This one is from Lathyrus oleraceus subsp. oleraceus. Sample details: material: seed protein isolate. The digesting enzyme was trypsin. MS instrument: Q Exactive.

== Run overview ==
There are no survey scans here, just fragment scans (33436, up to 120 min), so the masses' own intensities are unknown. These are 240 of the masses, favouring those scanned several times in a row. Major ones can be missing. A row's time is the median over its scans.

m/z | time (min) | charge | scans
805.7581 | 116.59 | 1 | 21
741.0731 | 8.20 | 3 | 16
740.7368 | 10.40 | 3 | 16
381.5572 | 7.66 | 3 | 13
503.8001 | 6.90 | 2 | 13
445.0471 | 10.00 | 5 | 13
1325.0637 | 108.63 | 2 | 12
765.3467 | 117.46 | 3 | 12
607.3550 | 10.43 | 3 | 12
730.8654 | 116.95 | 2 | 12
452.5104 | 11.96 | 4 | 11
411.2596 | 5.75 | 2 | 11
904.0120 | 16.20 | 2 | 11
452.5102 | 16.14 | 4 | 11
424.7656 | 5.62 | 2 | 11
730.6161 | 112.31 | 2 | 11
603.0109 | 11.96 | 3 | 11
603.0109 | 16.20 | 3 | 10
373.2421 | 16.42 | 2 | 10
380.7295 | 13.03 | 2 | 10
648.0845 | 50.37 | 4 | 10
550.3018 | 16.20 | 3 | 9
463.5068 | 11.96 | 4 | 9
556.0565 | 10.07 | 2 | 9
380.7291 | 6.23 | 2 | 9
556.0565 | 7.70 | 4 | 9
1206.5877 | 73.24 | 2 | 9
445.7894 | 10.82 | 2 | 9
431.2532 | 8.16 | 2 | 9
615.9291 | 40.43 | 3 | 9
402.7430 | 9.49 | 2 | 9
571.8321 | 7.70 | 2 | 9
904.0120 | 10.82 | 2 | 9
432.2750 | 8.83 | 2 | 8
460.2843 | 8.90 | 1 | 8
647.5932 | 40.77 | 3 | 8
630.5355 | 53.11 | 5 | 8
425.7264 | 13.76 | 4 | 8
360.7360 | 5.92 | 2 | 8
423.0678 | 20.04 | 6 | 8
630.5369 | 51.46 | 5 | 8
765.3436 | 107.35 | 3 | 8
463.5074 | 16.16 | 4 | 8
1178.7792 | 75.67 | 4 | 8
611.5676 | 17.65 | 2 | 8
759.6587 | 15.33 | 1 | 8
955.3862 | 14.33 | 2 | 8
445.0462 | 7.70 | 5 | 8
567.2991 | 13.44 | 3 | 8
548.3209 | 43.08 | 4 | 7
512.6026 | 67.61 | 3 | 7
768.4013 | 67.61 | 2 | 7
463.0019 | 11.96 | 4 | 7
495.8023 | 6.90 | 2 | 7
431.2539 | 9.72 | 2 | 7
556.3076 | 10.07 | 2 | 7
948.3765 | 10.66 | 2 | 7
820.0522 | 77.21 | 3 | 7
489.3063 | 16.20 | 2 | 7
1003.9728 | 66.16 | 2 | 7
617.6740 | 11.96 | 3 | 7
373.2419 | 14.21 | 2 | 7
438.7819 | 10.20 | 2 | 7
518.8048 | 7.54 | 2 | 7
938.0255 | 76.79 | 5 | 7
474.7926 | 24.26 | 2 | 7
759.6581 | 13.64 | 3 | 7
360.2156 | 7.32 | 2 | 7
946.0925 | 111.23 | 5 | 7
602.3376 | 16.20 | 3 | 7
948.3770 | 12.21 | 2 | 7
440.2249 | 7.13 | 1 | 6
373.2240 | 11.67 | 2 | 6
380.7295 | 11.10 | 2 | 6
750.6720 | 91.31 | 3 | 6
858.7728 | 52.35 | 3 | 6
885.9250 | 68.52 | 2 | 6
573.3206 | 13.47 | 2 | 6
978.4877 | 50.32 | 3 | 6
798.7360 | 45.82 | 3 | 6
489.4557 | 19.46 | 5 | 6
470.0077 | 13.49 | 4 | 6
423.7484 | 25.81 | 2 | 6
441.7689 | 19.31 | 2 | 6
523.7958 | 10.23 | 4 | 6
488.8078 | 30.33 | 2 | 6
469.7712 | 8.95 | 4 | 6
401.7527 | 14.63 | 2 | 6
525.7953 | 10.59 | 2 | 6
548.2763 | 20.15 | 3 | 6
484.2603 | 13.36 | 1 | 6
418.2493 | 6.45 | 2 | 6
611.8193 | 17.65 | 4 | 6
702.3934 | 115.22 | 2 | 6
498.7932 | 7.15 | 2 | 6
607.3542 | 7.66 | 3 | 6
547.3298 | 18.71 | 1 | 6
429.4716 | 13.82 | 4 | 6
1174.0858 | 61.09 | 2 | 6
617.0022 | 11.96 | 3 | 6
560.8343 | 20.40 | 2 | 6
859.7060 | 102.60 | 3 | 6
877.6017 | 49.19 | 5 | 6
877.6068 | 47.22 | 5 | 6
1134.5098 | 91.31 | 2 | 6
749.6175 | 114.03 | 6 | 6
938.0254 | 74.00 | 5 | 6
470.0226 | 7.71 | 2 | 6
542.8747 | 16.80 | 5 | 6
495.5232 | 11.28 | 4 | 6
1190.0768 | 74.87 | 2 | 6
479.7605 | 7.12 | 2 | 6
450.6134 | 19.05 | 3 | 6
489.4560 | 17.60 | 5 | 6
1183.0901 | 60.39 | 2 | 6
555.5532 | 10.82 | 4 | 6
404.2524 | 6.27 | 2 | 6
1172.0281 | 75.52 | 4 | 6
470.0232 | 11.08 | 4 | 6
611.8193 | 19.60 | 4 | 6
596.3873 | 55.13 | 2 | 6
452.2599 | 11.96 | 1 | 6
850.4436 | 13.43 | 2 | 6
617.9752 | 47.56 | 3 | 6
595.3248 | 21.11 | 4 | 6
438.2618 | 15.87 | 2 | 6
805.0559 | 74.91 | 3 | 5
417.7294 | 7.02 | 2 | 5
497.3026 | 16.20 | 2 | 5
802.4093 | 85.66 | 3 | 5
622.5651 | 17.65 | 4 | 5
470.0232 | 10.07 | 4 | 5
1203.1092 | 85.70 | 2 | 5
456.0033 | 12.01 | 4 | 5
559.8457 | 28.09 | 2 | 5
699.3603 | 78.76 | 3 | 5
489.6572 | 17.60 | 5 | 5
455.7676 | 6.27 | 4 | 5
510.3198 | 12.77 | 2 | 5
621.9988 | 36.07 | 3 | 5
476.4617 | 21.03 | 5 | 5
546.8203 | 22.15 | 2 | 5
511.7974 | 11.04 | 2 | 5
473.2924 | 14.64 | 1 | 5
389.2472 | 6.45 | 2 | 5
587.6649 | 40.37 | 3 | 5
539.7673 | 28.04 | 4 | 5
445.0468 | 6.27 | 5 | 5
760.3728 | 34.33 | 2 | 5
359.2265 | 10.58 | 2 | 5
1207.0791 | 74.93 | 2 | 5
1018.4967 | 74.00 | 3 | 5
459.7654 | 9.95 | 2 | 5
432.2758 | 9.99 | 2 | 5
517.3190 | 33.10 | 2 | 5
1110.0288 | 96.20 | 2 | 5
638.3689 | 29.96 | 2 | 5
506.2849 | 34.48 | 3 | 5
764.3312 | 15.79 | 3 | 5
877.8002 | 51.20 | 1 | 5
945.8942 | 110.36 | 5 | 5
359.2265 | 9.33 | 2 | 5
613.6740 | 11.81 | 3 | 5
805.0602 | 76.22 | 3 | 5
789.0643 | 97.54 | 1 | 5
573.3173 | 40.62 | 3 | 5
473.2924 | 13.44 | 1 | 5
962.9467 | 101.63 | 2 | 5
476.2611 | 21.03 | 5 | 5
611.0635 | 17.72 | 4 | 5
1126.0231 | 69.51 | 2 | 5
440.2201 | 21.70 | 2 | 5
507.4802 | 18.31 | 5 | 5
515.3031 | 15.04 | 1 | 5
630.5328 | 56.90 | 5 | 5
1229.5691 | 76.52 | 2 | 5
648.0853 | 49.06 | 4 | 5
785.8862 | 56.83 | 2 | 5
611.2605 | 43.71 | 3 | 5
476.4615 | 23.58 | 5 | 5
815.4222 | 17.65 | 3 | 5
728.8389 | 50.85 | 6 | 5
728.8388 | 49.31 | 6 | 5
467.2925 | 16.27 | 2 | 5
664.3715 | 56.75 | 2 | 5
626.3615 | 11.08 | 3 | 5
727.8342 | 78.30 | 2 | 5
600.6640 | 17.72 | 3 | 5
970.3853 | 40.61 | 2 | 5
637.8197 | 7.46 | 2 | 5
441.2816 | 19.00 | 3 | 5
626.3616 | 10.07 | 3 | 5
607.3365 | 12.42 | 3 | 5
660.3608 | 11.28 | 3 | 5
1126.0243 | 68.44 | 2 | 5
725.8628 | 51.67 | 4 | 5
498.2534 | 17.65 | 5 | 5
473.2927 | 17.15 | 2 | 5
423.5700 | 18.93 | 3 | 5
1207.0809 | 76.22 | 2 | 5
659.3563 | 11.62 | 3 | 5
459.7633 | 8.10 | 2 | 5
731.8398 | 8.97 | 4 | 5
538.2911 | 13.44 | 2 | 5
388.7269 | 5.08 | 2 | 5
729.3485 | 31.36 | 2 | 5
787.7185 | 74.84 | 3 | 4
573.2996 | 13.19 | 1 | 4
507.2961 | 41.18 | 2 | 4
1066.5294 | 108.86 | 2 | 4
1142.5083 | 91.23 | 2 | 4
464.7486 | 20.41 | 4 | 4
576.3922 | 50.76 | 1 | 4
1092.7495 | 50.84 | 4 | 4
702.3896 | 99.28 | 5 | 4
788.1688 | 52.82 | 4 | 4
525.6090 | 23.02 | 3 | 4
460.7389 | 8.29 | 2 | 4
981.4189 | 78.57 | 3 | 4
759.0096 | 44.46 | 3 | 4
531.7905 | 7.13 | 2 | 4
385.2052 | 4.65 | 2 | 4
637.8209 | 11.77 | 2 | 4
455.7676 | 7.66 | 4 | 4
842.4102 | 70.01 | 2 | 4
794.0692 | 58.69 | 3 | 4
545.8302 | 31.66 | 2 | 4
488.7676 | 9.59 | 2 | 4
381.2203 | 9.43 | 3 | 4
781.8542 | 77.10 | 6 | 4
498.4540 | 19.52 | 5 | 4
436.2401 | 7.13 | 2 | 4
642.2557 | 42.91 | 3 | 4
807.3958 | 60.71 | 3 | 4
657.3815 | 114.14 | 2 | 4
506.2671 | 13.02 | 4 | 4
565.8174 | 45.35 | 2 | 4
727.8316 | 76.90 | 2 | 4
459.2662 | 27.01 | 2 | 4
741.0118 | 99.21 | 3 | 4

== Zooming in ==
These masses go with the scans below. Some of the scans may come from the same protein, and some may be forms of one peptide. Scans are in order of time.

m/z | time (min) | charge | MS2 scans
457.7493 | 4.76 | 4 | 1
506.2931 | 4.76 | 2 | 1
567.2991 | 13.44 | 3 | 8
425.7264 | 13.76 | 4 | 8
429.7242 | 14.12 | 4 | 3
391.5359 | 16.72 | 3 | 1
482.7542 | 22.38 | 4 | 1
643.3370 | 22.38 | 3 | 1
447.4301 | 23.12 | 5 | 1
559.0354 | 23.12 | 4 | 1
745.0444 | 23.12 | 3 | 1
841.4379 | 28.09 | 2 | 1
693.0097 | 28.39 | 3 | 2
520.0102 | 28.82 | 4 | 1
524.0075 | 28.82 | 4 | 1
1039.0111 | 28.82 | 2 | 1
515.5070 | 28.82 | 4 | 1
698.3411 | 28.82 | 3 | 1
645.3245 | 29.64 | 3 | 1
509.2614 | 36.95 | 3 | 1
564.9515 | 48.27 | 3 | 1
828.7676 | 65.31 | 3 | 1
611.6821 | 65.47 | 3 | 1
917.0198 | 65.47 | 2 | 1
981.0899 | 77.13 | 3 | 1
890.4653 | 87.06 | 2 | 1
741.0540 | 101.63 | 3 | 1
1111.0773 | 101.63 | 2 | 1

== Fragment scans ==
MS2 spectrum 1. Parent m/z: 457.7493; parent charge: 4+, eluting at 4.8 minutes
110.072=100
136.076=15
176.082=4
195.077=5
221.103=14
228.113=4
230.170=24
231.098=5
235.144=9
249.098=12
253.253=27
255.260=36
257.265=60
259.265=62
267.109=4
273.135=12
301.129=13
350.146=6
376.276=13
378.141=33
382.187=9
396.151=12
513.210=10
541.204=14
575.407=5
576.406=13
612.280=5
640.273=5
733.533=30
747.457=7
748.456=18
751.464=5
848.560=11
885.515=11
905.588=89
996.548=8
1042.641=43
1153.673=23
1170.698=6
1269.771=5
Peak labels:
376.276,y1
733.533,y2
848.560,y3
905.588,y4
1042.641,y5
1170.698,y6
1269.771,y7
396.151,b3
1153.673,y6-17
378.141,b3-18
541.204,b4-18
640.273,b5-18
231.098,a2
249.098,int. EH-18
267.109,int. EH
273.135,int. HY-28
301.129,int. HY
110.072,imm. H
136.076,imm. Y
230.170,cleaved tag
Hits:
1. EEHYVQHGDK[+229.1629]K[+229.1629] (secure)

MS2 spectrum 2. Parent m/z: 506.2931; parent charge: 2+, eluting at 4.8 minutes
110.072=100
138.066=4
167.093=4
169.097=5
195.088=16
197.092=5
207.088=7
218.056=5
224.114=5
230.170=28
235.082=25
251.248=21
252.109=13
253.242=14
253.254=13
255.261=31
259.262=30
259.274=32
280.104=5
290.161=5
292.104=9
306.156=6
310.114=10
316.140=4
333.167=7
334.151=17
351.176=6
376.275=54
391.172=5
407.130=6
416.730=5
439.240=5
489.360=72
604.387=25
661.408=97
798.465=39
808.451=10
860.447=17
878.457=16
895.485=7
Peak labels:
376.275,y1
489.360,y2
604.387,y3
661.408,y4
798.465,y5
351.176,b3
895.485,y6-17
197.092,b2-17
333.167,b3-18
334.151,b3-17
391.172,b4-17
167.093,int. HG-28
195.088,int. HG
224.114,int. NH-28
252.109,int. NH
310.114,int. HGD
110.072,imm. H
230.170,cleaved tag
Hits:
1. VNHGDLK[+229.1629] (secure)

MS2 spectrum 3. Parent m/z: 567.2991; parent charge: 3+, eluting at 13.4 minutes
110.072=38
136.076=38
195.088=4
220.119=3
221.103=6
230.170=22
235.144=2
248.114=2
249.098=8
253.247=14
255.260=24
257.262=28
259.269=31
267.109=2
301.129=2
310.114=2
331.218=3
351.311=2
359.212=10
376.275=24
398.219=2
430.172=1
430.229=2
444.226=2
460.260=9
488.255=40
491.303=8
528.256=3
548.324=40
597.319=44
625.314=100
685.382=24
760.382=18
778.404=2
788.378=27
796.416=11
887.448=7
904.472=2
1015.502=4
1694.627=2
Peak labels:
376.275,y1
491.303,y2
548.324,y3
685.382,y4
359.212,b1
488.255,b2
625.314,b3
788.378,b4
887.448,b5
444.226,b5^2+
1015.502,b6
796.416,y5-17
398.219,y5-18^2+
331.218,a1
460.260,a2
597.319,a3
760.382,a4
195.088,int. HG
249.098,int. EH-18
267.109,int. EH
301.129,int. HY
310.114,int. HGD
430.172,int. EHY
528.256,int. HYVQ
110.072,imm. H
136.076,imm. Y
230.170,cleaved tag
Hits:
1. [+229.1629]-EEHYVQHGDK[+229.1629] (secure)

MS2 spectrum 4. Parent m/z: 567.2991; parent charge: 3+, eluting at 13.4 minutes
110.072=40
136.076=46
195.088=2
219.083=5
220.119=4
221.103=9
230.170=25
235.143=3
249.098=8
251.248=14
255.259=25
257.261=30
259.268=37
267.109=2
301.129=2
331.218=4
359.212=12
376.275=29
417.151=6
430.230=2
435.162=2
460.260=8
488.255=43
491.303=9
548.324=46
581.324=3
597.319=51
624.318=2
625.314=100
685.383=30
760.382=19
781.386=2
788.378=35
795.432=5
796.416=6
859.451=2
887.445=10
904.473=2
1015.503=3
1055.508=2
Same precursor as scan 3 and at about the same time. The peaks in common include that scan's b3, b4, b5, b6, y1, y2, y3 and y4.
Peak labels:
376.275,y1
491.303,y2
548.324,y3
685.383,y4
359.212,b1
488.255,b2
625.314,b3
788.378,b4
887.445,b5
1015.503,b6
795.432,y5-18
796.416,y5-17
331.218,a1
460.260,a2
597.319,a3
760.382,a4
859.451,a5
195.088,int. HG
249.098,int. EH-18
267.109,int. EH
301.129,int. HY
110.072,imm. H
136.076,imm. Y
230.170,cleaved tag
Hits:
1. [+229.1629]-EEHYVQHGDK[+229.1629] (secure)

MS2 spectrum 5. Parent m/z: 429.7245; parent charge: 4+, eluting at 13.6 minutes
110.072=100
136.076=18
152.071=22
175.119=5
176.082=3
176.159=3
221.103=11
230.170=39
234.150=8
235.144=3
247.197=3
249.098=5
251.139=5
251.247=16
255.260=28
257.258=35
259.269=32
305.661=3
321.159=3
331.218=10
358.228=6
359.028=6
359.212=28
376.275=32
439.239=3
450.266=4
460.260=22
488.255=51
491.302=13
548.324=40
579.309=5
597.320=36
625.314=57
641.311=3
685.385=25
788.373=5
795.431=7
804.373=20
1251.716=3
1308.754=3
Compared with scan 3, the neutral mass is about 15.99 Da heavier. The peaks in common include scan 3's b1, b2, y1, y2, y3 and y4. Shifted by that mass: scan 3's b3 to 641.311, b4 to 804.373.
Peak labels:
376.275,y1
491.302,y2
548.324,y3
685.385,y4
359.212,b1
488.255,b2
641.311,b3
321.159,b3^2+
804.373,b4
795.431,y5-18
331.218,a1
460.260,a2
110.072,imm. H
136.076,imm. Y
230.170,cleaved tag
Hits:
1. [+229.1629]-EEH[+15.9949]YVQHGDK[+229.1629] (probable)

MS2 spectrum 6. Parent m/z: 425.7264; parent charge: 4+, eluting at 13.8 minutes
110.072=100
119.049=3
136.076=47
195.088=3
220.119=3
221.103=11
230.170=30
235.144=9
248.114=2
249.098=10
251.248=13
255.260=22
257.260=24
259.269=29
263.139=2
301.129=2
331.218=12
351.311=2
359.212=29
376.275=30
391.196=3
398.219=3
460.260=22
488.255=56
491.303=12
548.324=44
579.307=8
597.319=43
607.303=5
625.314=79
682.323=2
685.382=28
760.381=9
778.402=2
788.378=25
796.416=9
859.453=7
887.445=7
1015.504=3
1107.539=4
The same neutral mass as scan 3, at another charge and at about the same time. Recurring here: scan 3's b3, b4, b5, b6, y1, y2, y3 and y4.
Peak labels:
376.275,y1
491.303,y2
548.324,y3
685.382,y4
359.212,b1
488.255,b2
625.314,b3
788.378,b4
887.445,b5
1015.504,b6
796.416,y5-17
398.219,y5-18^2+
607.303,b3-18
331.218,a1
460.260,a2
597.319,a3
760.381,a4
859.453,a5
195.088,int. HG
235.144,int. YV-28
263.139,int. YV
301.129,int. HY
391.196,int. YVQ
110.072,imm. H
136.076,imm. Y
230.170,cleaved tag
Hits:
1. [+229.1629]-EEHYVQHGDK[+229.1629] (secure)

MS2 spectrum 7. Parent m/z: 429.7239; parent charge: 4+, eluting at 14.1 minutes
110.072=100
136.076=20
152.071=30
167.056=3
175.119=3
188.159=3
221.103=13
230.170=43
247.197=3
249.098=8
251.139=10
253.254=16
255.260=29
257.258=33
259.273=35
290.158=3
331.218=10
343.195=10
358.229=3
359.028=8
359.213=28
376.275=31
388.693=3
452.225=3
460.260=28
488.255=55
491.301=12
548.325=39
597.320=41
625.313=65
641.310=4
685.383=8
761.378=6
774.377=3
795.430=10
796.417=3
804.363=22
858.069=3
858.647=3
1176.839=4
The same precursor as scan 5. Recurring here: scan 5's b1, b2, b3, y1, y2, y3 and y4.
Peak labels:
376.275,y1
491.301,y2
548.325,y3
685.383,y4
343.195,y4^2+
359.213,b1
488.255,b2
641.310,b3
452.225,b5^2+
795.430,y5-18
796.417,y5-17
331.218,a1
460.260,a2
110.072,imm. H
136.076,imm. Y
230.170,cleaved tag
Hits:
1. [+229.1629]-EEH[+15.9949]YVQHGDK[+229.1629] (favoured)

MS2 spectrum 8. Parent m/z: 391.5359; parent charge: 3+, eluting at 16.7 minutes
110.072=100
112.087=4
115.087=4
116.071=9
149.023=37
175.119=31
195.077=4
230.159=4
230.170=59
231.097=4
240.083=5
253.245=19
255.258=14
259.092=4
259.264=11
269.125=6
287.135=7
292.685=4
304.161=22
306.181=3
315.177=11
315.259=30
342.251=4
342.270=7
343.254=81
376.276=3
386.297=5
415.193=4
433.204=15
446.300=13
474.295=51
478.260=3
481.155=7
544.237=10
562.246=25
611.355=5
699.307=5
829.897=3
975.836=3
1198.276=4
Peak labels:
175.119,y1
304.161,y2
433.204,y3
562.246,y4
699.307,y5
343.254,b1
474.295,b2
611.355,b3
306.181,b3^2+
287.135,y2-17
415.193,y3-18
544.237,y4-18
315.259,a1
446.300,a2
231.097,int. EE-28
259.092,int. EE
110.072,imm. H
112.087,imm. R-17
230.170,cleaved tag
Hits:
1. [+229.1629]-LMHEEER (secure)

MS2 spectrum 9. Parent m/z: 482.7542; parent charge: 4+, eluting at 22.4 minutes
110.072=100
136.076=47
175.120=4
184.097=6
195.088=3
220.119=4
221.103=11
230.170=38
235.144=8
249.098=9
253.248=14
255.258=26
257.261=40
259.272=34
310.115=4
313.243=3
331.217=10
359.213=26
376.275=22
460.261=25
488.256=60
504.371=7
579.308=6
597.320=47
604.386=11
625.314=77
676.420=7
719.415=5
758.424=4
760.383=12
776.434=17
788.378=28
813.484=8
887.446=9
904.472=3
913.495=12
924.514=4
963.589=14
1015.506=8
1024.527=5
Relative to scan 6, this peptide measures about 228.11 Da heavier. Recurring here: that scan's b1, b2, b3, b4, b5, b6 and y1. Shifted by that mass: that scan's y2 to 719.415 (y3 here), y3 to 776.434 (y4 here), y4 to 913.495 (y5 here).
Peak labels:
376.275,y1
604.386,y2
719.415,y3
776.434,y4
913.495,y5
359.213,b1
488.256,b2
625.314,b3
788.378,b4
887.446,b5
1015.506,b6
758.424,y4-18
1024.527,y6-17
331.217,a1
460.261,a2
597.320,a3
760.383,a4
195.088,int. HG
310.115,int. HGD
110.072,imm. H
136.076,imm. Y
230.170,cleaved tag
Hits:
1. [+229.1629]-EEHYVQHGDK[+100.0160]K[+229.1629] (probable)

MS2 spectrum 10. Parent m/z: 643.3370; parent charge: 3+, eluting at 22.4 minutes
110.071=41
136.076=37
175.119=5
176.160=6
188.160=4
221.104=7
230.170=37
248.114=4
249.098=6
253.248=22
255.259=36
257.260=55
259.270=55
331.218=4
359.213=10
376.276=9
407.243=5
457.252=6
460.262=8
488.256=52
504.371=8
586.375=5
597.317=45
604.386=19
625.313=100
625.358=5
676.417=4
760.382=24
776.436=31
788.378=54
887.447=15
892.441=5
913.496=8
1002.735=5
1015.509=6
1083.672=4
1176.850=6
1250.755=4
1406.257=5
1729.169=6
Same neutral mass as scan 9, at another charge and at about the same time. Shared peaks include scan 9's b3, b4, b5, b6, y1, y2, y4 and y5.
Peak labels:
376.276,y1
604.386,y2
776.436,y4
913.496,y5
457.252,y5^2+
359.213,b1
488.256,b2
625.313,b3
788.378,b4
887.447,b5
1015.509,b6
586.375,y2-18
331.218,a1
460.262,a2
597.317,a3
760.382,a4
110.071,imm. H
136.076,imm. Y
230.170,cleaved tag
Hits:
1. [+229.1629]-EEHYVQHGDK[+100.0160]K[+229.1629] (probable)

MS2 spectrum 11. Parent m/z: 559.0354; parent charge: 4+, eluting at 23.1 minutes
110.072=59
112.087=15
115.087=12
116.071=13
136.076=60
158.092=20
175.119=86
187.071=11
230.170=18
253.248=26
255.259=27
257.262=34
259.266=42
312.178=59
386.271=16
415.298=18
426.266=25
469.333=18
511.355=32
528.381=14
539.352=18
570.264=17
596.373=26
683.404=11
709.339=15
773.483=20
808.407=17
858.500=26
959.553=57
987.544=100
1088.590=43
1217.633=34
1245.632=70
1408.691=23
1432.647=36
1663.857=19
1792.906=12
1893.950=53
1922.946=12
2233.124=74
Peak labels:
175.119,y1
312.178,y2
570.264,y4
1432.647,y11
386.271,b1
858.500,b7
987.544,b8
1245.632,b10
1408.691,b11
1663.857,b13
1792.906,b14
158.092,y1-17
709.339,y5-17
808.407,y6-17
426.266,b2-17
539.352,b3-17
596.373,b4-17
683.404,b5-17
415.298,a2
528.381,a3
959.553,a8
1217.633,a10
2233.124,precursor
187.071,int. GE
110.072,imm. H
112.087,imm. R-17
136.076,imm. Y
230.170,cleaved tag
Hits:
1. [+229.1629]-RGIGSTGEEEYVREEHR (secure)

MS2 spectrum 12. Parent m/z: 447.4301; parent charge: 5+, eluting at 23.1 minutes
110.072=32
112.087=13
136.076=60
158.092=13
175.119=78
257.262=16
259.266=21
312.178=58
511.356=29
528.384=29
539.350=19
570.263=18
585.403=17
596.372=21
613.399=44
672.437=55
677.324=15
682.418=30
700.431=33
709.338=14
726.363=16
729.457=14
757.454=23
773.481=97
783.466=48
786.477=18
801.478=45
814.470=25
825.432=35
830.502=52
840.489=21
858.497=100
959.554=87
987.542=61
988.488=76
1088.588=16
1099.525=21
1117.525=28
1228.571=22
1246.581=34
Same neutral mass as scan 11, in a different charge state and at about the same time. Shared peaks include that scan's b7, b8, y1, y2 and y4.
Peak labels:
175.119,y1
312.178,y2
570.263,y4
726.363,y5
825.432,y6
988.488,y7
1246.581,y9
613.399,b4
700.431,b5
801.478,b6
858.497,b7
987.542,b8
158.092,y1-17
709.338,y5-17
1099.525,y8-18
1228.571,y9-18
539.350,b3-17
596.372,b4-17
682.418,b5-18
783.466,b6-18
840.489,b7-18
528.384,a3
585.403,a4
672.437,a5
773.481,a6
830.502,a7
959.554,a8
110.072,imm. H
112.087,imm. R-17
136.076,imm. Y
Hits:
1. [+229.1629]-RGIGSTGEEEYVREEHR (secure)

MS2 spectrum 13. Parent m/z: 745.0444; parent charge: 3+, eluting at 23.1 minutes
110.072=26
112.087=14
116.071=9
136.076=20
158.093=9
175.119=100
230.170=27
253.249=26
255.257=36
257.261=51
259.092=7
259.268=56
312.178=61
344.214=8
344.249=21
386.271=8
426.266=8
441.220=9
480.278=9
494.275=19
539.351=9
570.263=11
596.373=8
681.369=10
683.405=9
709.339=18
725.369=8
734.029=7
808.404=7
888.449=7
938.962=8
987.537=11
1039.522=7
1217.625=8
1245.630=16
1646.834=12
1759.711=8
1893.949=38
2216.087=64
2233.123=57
Same neutral mass as scan 11, in a different charge state and at about the same time. Recurring here: scan 11's b1, b8, b10, y1, y2 and y4.
Peak labels:
175.119,y1
312.178,y2
441.220,y3
570.263,y4
386.271,b1
987.537,b8
494.275,b8^2+
1245.630,b10
158.093,y1-17
709.339,y5-17
808.404,y6-17
426.266,b2-17
539.351,b3-17
596.373,b4-17
683.405,b5-17
1646.834,b13-17
888.449,b14-17^2+
1217.625,a10
2233.123,precursor
259.092,int. EE
110.072,imm. H
112.087,imm. R-17
136.076,imm. Y
230.170,cleaved tag
Hits:
1. [+229.1629]-RGIGSTGEEEYVREEHR (probable)

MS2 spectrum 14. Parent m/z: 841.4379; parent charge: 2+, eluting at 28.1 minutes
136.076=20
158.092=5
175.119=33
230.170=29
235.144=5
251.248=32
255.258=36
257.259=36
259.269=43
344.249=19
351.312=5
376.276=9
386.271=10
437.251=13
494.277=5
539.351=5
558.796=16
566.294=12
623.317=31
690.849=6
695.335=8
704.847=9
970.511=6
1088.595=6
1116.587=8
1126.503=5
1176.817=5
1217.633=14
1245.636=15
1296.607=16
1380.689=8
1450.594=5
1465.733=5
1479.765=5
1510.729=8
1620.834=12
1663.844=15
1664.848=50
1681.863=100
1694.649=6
Compared with scan 13, this peptide measures about 551.25 Da lighter. Shared peaks include scan 13's b1, b8^2+, b10 and y1.
Peak labels:
175.119,y1
437.251,y3
566.294,y4
695.335,y5
1126.503,y10
1296.607,y12
386.271,b1
494.277,b8^2+
1116.587,b9
558.796,b9^2+
1245.636,b10
623.317,b10^2+
704.847,b11^2+
158.092,y1-17
539.351,b3-17
970.511,b8-17
1088.595,a9
1217.633,a10
1681.863,precursor
136.076,imm. Y
230.170,cleaved tag
Hits:
1. [+229.1629]-RGIGSTGEEEYVR (secure)

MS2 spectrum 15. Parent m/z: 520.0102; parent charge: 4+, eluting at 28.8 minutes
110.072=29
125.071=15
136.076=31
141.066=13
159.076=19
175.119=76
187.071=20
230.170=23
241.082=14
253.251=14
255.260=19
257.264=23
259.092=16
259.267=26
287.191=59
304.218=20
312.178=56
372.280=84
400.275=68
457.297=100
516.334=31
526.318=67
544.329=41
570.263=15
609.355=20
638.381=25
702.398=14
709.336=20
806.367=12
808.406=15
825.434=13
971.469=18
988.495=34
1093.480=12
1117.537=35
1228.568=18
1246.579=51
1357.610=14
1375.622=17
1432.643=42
Relative to scan 13, the neutral mass is about 156.10 Da lighter. Shared peaks include that scan's y1, y2 and y4.
Peak labels:
175.119,y1
312.178,y2
570.263,y4
825.434,y6
988.495,y7
1117.537,y8
1246.579,y9
1375.622,y10
1432.643,y11
287.191,b1
400.275,b2
457.297,b3
544.329,b4
702.398,b6
709.336,y5-17
808.406,y6-17
971.469,y7-17
1228.568,y9-18
1357.610,y10-18
526.318,b4-18
372.280,a2
516.334,a4
141.066,int. TG-18
159.076,int. TG
187.071,int. GE
241.082,int. EE-18
259.092,int. EE
110.072,imm. H
136.076,imm. Y
230.170,cleaved tag
Hits:
1. [+229.1629]-GIGSTGEEEYVREEHR (secure)

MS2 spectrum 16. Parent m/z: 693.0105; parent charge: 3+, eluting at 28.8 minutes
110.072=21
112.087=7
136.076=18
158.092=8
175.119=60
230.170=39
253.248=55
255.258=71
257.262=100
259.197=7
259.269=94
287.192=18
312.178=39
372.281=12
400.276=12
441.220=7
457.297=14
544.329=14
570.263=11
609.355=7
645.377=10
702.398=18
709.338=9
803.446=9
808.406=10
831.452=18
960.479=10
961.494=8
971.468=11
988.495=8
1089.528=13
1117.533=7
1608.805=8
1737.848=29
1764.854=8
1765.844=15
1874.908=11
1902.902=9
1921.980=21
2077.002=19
Same neutral mass as scan 15, at another charge and at about the same time. Recurring here: scan 15's b3, b4, b6, y1, y2, y4, y7 and y8.
Peak labels:
175.119,y1
312.178,y2
441.220,y3
570.263,y4
988.495,y7
1117.533,y8
287.192,b1
400.276,b2
457.297,b3
544.329,b4
645.377,b5
702.398,b6
960.479,b8
1089.528,b9
1765.844,b14
1902.902,b15
158.092,y1-17
709.338,y5-17
808.406,y6-17
971.468,y7-17
259.197,a1
372.281,a2
1737.848,a14
1874.908,a15
2077.002,precursor
110.072,imm. H
112.087,imm. R-17
136.076,imm. Y
230.170,cleaved tag
Hits:
1. [+229.1629]-GIGSTGEEEYVREEHR (secure)

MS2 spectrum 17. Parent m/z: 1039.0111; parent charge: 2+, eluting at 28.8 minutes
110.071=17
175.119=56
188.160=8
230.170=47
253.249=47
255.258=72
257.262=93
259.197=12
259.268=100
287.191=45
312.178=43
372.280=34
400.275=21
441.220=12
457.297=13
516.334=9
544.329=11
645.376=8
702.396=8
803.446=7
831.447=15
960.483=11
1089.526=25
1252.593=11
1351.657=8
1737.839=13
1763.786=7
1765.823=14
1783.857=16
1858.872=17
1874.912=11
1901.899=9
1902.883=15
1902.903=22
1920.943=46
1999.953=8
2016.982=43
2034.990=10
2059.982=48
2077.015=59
The same neutral mass as scan 16, in a different charge state and at about the same time. Shared peaks include that scan's b5, b6, b8, b9, b15, y1, y2 and y3.
Peak labels:
175.119,y1
312.178,y2
441.220,y3
287.191,b1
400.275,b2
457.297,b3
544.329,b4
645.376,b5
702.396,b6
831.447,b7
960.483,b8
1089.526,b9
1252.593,b10
1351.657,b11
1902.903,b15
259.197,a1
372.280,a2
516.334,a4
803.446,a7
1874.912,a15
2077.015,precursor
110.071,imm. H
230.170,cleaved tag
Hits:
1. [+229.1629]-GIGSTGEEEYVREEHR (secure)

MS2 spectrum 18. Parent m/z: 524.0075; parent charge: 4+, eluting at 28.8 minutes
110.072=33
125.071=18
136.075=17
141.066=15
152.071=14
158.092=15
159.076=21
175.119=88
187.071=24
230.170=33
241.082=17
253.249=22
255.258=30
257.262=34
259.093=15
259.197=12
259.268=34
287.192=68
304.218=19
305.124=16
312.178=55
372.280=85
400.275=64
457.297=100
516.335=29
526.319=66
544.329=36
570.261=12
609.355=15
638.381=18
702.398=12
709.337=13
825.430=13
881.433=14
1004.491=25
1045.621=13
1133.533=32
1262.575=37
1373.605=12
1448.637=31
Peak labels: none
Hits: none found

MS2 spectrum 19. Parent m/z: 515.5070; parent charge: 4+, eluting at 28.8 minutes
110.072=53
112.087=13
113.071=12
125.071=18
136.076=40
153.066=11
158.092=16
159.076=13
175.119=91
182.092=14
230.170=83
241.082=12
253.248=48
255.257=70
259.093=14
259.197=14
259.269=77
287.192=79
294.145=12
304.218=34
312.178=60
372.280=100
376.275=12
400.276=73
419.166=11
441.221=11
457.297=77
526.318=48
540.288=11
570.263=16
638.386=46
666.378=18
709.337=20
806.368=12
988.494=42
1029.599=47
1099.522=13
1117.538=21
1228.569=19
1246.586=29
Compared with scan 17, the neutral mass is about 18.01 Da lighter. The peaks in common include scan 17's b1, b2, b3, y1, y2 and y3. Moved by the same mass: that scan's b4 to 526.318.
Peak labels:
175.119,y1
312.178,y2
441.221,y3
570.263,y4
988.494,y7
1117.538,y8
1246.586,y9
287.192,b1
400.276,b2
457.297,b3
526.318,b4
158.092,y1-17
709.337,y5-17
1099.522,y8-18
1228.569,y9-18
666.378,b6-18
259.197,a1
372.280,a2
159.076,int. TG
241.082,int. EE-18
259.093,int. EE
110.072,imm. H
112.087,imm. R-17
136.076,imm. Y
230.170,cleaved tag
Hits:
1. [+229.1629]-GIGS[-18.0106]TGEEEYVREEHR (uncertain)
2. [+229.1629]-GIGST[-18.0106]GEEEYVREEHR (outside chance)
Too few site-determining ions to place the modification firmly.

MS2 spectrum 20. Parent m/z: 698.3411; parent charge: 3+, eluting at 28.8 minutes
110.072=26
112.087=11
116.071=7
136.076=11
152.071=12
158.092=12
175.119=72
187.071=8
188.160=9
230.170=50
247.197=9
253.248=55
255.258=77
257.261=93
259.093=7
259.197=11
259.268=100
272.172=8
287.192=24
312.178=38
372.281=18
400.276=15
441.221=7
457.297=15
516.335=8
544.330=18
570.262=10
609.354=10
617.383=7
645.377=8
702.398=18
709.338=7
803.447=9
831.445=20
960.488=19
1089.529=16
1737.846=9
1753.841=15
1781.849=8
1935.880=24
Peak labels: none
Hits: unassigned

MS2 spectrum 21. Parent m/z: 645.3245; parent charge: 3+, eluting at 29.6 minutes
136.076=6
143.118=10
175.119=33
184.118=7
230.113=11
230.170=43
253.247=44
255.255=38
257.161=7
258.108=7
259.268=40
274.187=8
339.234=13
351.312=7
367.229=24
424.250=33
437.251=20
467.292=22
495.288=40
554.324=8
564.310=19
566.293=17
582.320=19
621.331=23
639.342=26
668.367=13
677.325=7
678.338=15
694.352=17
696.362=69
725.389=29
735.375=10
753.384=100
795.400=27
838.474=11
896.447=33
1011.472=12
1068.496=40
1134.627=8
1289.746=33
Peak labels:
175.119,y1
274.187,y2
437.251,y3
566.293,y4
694.352,y5
795.400,y6
896.447,y7
1011.472,y8
1068.496,y9
367.229,b1
184.118,b1^2+
424.250,b2
495.288,b3
582.320,b4
639.342,b5
696.362,b6
753.384,b7
257.161,y2-17
677.325,y5-17
564.310,b4-18
621.331,b5-18
735.375,b7-18
339.234,a1
467.292,a3
554.324,a4
668.367,a6
725.389,a7
230.113,int. TQ
258.108,int. QE
136.076,imm. Y
230.170,cleaved tag
Hits:
1. [+229.1629]-HGASGGGIGN[+0.9840]TTQEYVR (secure)

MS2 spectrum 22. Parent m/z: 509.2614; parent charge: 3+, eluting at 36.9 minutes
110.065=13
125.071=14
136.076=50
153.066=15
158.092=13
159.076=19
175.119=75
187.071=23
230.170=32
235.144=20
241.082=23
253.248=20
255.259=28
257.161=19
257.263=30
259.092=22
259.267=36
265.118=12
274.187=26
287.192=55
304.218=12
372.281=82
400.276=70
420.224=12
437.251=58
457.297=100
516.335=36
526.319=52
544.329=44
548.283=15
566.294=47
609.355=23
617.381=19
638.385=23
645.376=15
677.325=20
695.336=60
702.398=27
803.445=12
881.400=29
Against scan 14, this peptide measures about 156.10 Da lighter. The peaks in common include scan 14's y1, y3, y4 and y5.
Peak labels:
175.119,y1
274.187,y2
437.251,y3
566.294,y4
695.336,y5
881.400,y7
287.192,b1
400.276,b2
457.297,b3
544.329,b4
645.376,b5
702.398,b6
158.092,y1-17
257.161,y2-17
420.224,y3-17
548.283,y4-18
677.325,y5-18
526.319,b4-18
372.281,a2
516.335,a4
617.381,a5
159.076,int. TG
187.071,int. GE
241.082,int. EE-18
259.092,int. EE
136.076,imm. Y
230.170,cleaved tag
Hits:
1. [+229.1629]-GIGSTGEEEYVR (secure)

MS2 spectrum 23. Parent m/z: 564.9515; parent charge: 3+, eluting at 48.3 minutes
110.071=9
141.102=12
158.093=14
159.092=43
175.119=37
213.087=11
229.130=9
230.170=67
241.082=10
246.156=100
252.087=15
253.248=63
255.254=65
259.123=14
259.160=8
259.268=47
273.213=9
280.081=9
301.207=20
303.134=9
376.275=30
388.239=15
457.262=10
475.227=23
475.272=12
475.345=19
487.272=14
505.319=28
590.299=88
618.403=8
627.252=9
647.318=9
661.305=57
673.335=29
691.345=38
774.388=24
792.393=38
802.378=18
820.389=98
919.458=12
Peak labels:
175.119,y1
246.156,y2
475.227,y4
661.305,y5
774.388,y6
301.207,b1
388.239,b2
475.272,b3
590.299,b4
691.345,b5
820.389,b6
919.458,b7
158.093,y1-17
229.130,y2-17
457.262,b3-18
673.335,b5-18
802.378,b6-18
273.213,a1
792.393,a6
159.092,imm. W
230.170,cleaved tag
Hits:
1. [+229.1629]-ASSDTEVLWNDAR (secure)

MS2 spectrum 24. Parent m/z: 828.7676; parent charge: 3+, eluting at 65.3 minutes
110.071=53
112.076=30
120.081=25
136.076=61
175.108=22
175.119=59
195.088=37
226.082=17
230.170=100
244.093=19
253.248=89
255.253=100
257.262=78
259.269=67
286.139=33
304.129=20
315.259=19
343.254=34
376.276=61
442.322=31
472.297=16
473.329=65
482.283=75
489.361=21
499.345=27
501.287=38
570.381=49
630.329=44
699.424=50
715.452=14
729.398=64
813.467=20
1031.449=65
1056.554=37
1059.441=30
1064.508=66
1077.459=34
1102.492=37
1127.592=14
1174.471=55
Peak labels:
376.276,y1
473.329,y2
501.287,b3
630.329,b4
729.398,b5
1064.508,b8
286.139,int. GDI
136.076,imm. Y
230.170,cleaved tag
Hits:
1. [+229.1629]-VGDEVYGDINENALEYPK[+229.1629] with an M+1 precursor (favoured)

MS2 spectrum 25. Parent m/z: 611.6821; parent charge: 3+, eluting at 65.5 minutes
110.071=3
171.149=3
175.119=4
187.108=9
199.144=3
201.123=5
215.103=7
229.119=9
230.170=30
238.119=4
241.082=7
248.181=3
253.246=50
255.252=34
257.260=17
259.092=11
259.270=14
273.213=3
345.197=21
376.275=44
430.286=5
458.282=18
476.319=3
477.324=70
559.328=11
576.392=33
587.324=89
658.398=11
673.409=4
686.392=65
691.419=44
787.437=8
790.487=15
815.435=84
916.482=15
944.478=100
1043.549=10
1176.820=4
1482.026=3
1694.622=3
Peak labels:
376.275,y1
477.324,y2
576.392,y3
691.419,y4
790.487,y5
345.197,b1
458.282,b2
587.324,b3
686.392,b4
815.435,b5
944.478,b6
1043.549,b7
673.409,y4-18
430.286,a2
559.328,a3
658.398,a4
787.437,a5
916.482,a6
171.149,int. VV-28
187.108,int. VD-28
199.144,int. VV
201.123,int. VT
215.103,int. VD
229.119,int. EV
241.082,int. EE-18
259.092,int. EE
230.170,cleaved tag
Hits:
1. [+229.1629]-DIEVEEVVDVTK[+229.1629] (secure)

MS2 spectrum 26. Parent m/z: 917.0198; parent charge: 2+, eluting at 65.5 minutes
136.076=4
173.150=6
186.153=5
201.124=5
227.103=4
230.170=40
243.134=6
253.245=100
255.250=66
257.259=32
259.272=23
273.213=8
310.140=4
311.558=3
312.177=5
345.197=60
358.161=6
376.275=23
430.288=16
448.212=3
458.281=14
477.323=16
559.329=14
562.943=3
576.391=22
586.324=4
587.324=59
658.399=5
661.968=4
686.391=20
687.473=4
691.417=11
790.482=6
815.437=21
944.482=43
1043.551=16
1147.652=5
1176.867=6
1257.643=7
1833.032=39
The same neutral mass as scan 25, in a different charge state and at about the same time. Recurring here: scan 25's b5, b6, b7, y1, y2, y3, y4 and y5.
Peak labels:
376.275,y1
477.323,y2
576.391,y3
691.417,y4
790.482,y5
1147.652,y8
345.197,b1
458.281,b2
587.324,b3
686.391,b4
815.437,b5
944.482,b6
1043.551,b7
1257.643,b9
430.288,a2
559.329,a3
658.399,a4
1833.032,precursor
201.124,int. VT
243.134,int. IE
358.161,int. EVE
230.170,cleaved tag
Hits:
1. [+229.1629]-DIEVEEVVDVTK[+229.1629] (secure)

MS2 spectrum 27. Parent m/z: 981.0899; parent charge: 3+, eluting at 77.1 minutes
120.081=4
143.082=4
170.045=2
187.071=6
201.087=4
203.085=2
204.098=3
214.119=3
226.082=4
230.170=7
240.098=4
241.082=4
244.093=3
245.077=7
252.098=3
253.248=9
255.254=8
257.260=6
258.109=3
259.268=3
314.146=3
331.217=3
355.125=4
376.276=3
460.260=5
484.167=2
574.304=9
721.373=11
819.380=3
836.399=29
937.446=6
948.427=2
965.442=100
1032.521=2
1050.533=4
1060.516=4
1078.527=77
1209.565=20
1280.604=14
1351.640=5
Peak labels:
204.098,y2
331.217,b1
460.260,b2
574.304,b3
721.373,b4
836.399,b5
965.442,b6
1078.527,b7
1209.565,b8
1280.604,b9
1351.640,b10
187.071,y2-17
314.146,y3-18
819.380,b5-17
1060.516,b7-18
937.446,a6
1050.533,a7
143.082,int. AA
201.087,int. AE
203.085,int. MA
214.119,int. AAA
226.082,int. EN-18
240.098,int. EQ-18
244.093,int. EN
245.077,int. DE
258.109,int. EQ
120.081,imm. F
230.170,cleaved tag
Hits:
1. [+229.1629]-TENFDELMAAAAAEDGENGDAEEQNA (probable)

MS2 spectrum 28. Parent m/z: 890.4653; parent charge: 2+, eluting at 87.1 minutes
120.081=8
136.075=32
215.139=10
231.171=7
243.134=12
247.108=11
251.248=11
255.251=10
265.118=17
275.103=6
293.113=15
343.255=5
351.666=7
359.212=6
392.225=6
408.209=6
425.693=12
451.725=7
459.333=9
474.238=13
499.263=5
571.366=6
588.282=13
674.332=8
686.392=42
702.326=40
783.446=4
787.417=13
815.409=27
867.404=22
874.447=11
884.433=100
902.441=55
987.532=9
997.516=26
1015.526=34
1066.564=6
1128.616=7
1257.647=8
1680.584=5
Peak labels:
231.171,y2
359.212,b1
474.238,b2
588.282,b3
702.326,b4
815.409,b5
902.441,b6
1015.526,b7
1128.616,b8
1257.647,b9
884.433,b6-18
997.516,b7-18
674.332,a4
787.417,a5
874.447,a6
987.532,a7
215.139,int. IE-28
243.134,int. IE
265.118,int. EY-28
275.103,int. EY-18
293.113,int. EY
136.075,imm. Y
Hits:
1. [+229.1629]-EDNNLSLIEYELV (secure)

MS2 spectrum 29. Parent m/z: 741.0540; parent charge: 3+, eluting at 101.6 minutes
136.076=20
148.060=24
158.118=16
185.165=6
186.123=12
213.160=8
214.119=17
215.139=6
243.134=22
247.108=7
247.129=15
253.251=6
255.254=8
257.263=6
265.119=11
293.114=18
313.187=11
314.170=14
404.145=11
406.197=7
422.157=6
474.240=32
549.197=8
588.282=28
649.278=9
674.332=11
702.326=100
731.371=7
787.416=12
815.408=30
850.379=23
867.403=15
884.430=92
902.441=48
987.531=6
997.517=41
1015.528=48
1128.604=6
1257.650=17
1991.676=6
Against scan 28, this peptide measures about 441.22 Da heavier. Recurring here: scan 28's b2, b3, b4, b5, b6, b7, b8 and b9.
Peak labels:
148.060,y1
247.129,y2
474.240,b2
588.282,b3
702.326,b4
815.408,b5
902.441,b6
1015.528,b7
1128.604,b8
1257.650,b9
884.430,b6-18
997.517,b7-18
674.332,a4
787.416,a5
987.531,a7
185.165,int. LV-28
186.123,int. VN-28
213.160,int. LV
214.119,int. VN
215.139,int. IE-28
243.134,int. IE
265.119,int. EY-28
293.114,int. EY
313.187,int. VNV
404.145,int. EYE-18
406.197,int. IEY
422.157,int. EYE
136.076,imm. Y
Hits:
1. [+229.1629]-EDNNLSLIEYELVNVVE (secure)

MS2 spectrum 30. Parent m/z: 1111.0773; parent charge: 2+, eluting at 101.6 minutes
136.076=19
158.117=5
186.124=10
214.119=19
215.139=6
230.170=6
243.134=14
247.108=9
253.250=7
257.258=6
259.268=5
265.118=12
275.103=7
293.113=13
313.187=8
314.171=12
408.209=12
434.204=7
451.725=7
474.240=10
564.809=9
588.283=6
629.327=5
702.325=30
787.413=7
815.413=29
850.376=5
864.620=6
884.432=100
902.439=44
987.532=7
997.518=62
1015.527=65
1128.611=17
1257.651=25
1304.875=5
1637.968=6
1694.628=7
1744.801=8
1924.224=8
Same neutral mass as scan 29, in a different charge state and at about the same time. Shared peaks include that scan's b2, b3, b4, b5, b6, b7, b8 and b9.
Peak labels:
474.240,b2
588.283,b3
702.325,b4
815.413,b5
902.439,b6
1015.527,b7
1128.611,b8
1257.651,b9
884.432,b6-18
997.518,b7-18
787.413,a5
987.532,a7
186.124,int. VN-28
214.119,int. VN
215.139,int. IE-28
243.134,int. IE
265.118,int. EY-28
275.103,int. EY-18
293.113,int. EY
313.187,int. VNV
136.076,imm. Y
230.170,cleaved tag
Hits:
1. [+229.1629]-EDNNLSLIEYELVNVVE (secure)

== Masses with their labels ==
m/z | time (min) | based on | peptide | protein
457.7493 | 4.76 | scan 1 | EEHYVQHGDK[+229.1629]K[+229.1629] | Dehydrin (A0A9D4YMF5)
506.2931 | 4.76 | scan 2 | VNHGDLK[+229.1629] | Dehydrin (A0A9D4YMF5)
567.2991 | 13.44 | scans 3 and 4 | [+229.1629]-EEHYVQHGDK[+229.1629] | Dehydrin (A0A9D4YMF5)
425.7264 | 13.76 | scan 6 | [+229.1629]-EEHYVQHGDK[+229.1629] | Dehydrin (A0A9D4YMF5)
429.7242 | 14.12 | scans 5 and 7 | [+229.1629]-EEH[+15.9949]YVQHGDK[+229.1629] | Dehydrin (A0A9D4YMF5)
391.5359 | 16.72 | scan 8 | [+229.1629]-LMHEEER | Eukaryotic translation initiation factor 3 subunit B (A0A9D4WLU4)
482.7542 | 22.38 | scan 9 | [+229.1629]-EEHYVQHGDK[+100.0160]K[+229.1629] | Dehydrin (A0A9D4YMF5)
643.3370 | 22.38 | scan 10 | [+229.1629]-EEHYVQHGDK[+100.0160]K[+229.1629] | Dehydrin (A0A9D4YMF5)
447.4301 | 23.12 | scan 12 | [+229.1629]-RGIGSTGEEEYVREEHR | Dehydrin (A0A9D4YMF5)
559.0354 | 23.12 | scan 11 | [+229.1629]-RGIGSTGEEEYVREEHR | Dehydrin (A0A9D4YMF5)
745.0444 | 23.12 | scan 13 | [+229.1629]-RGIGSTGEEEYVREEHR | Dehydrin (A0A9D4YMF5)
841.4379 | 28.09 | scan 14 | [+229.1629]-RGIGSTGEEEYVR | Dehydrin (A0A9D4YMF5)
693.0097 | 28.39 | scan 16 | [+229.1629]-GIGSTGEEEYVREEHR | Dehydrin (A0A9D4YMF5)
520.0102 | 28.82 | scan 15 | [+229.1629]-GIGSTGEEEYVREEHR | Dehydrin (A0A9D4YMF5)
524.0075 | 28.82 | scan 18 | unknown | -
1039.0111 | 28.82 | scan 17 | [+229.1629]-GIGSTGEEEYVREEHR | Dehydrin (A0A9D4YMF5)
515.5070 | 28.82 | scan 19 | [+229.1629]-GIGS[-18.0106]TGEEEYVREEHR (site uncertain) | Dehydrin (A0A9D4YMF5)
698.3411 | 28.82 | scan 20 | unknown | -
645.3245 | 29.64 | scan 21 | [+229.1629]-HGASGGGIGN[+0.9840]TTQEYVR | Dehydrin (A0A9D4YMF5)
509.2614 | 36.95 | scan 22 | [+229.1629]-GIGSTGEEEYVR | Dehydrin (A0A9D4YMF5)
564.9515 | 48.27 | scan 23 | [+229.1629]-ASSDTEVLWNDAR | Eukaryotic translation initiation factor 3 subunit B (A0A9D4WLU4)
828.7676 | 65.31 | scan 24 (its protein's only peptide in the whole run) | [+229.1629]-VGDEVYGDINENALEYPK[+229.1629] with an M+1 precursor (uncertain) | Enoyl reductase (ER) domain-containing protein (A0A9D5B1W8), if the peptide is right (rests on one peptide)
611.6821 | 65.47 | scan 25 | [+229.1629]-DIEVEEVVDVTK[+229.1629] | Eukaryotic translation initiation factor 3 subunit B (A0A9D4WLU4)
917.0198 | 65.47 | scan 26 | [+229.1629]-DIEVEEVVDVTK[+229.1629] | Eukaryotic translation initiation factor 3 subunit B (A0A9D4WLU4)
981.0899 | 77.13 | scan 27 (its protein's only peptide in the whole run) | [+229.1629]-TENFDELMAAAAAEDGENGDAEEQNA | DNA/RNA-binding protein Alba-like domain-containing protein (A0A9D5AJB3) (rests on one peptide)
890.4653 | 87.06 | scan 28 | [+229.1629]-EDNNLSLIEYELV | Single-stranded DNA binding protein Ssb-like OB fold domain-containing protein (A0A9D4XED1)
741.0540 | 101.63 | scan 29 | [+229.1629]-EDNNLSLIEYELVNVVE | Single-stranded DNA binding protein Ssb-like OB fold domain-containing protein (A0A9D4XED1)
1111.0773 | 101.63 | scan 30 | [+229.1629]-EDNNLSLIEYELVNVVE | Single-stranded DNA binding protein Ssb-like OB fold domain-containing protein (A0A9D4XED1)

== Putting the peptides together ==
- Scans 1, 2, 3, 4, 5, 6, 9, 10, 11, 12, 13, 14, 15, 16, 17, 19, 21 and 22: 8 peptides of Dehydrin (KIW84_011009, A0A9D4YMF5). These scans cover residues 113-123, 209-215, 266-282 and 286-302 of its 324 residues. Scan 7 may belong here too.
- Scans 8, 23, 25 and 26: 3 peptides of Eukaryotic translation initiation factor 3 subunit B (KIW84_051174, A0A9D4WLU4). These scans cover residues 189-201, 670-676 and 698-709 of its 719 residues.
- Scans 28, 29 and 30: 2 peptides of Single-stranded DNA binding protein Ssb-like OB fold domain-containing protein (KIW84_043703, A0A9D4XED1). These scans cover residues 120-136 of its 136 residues.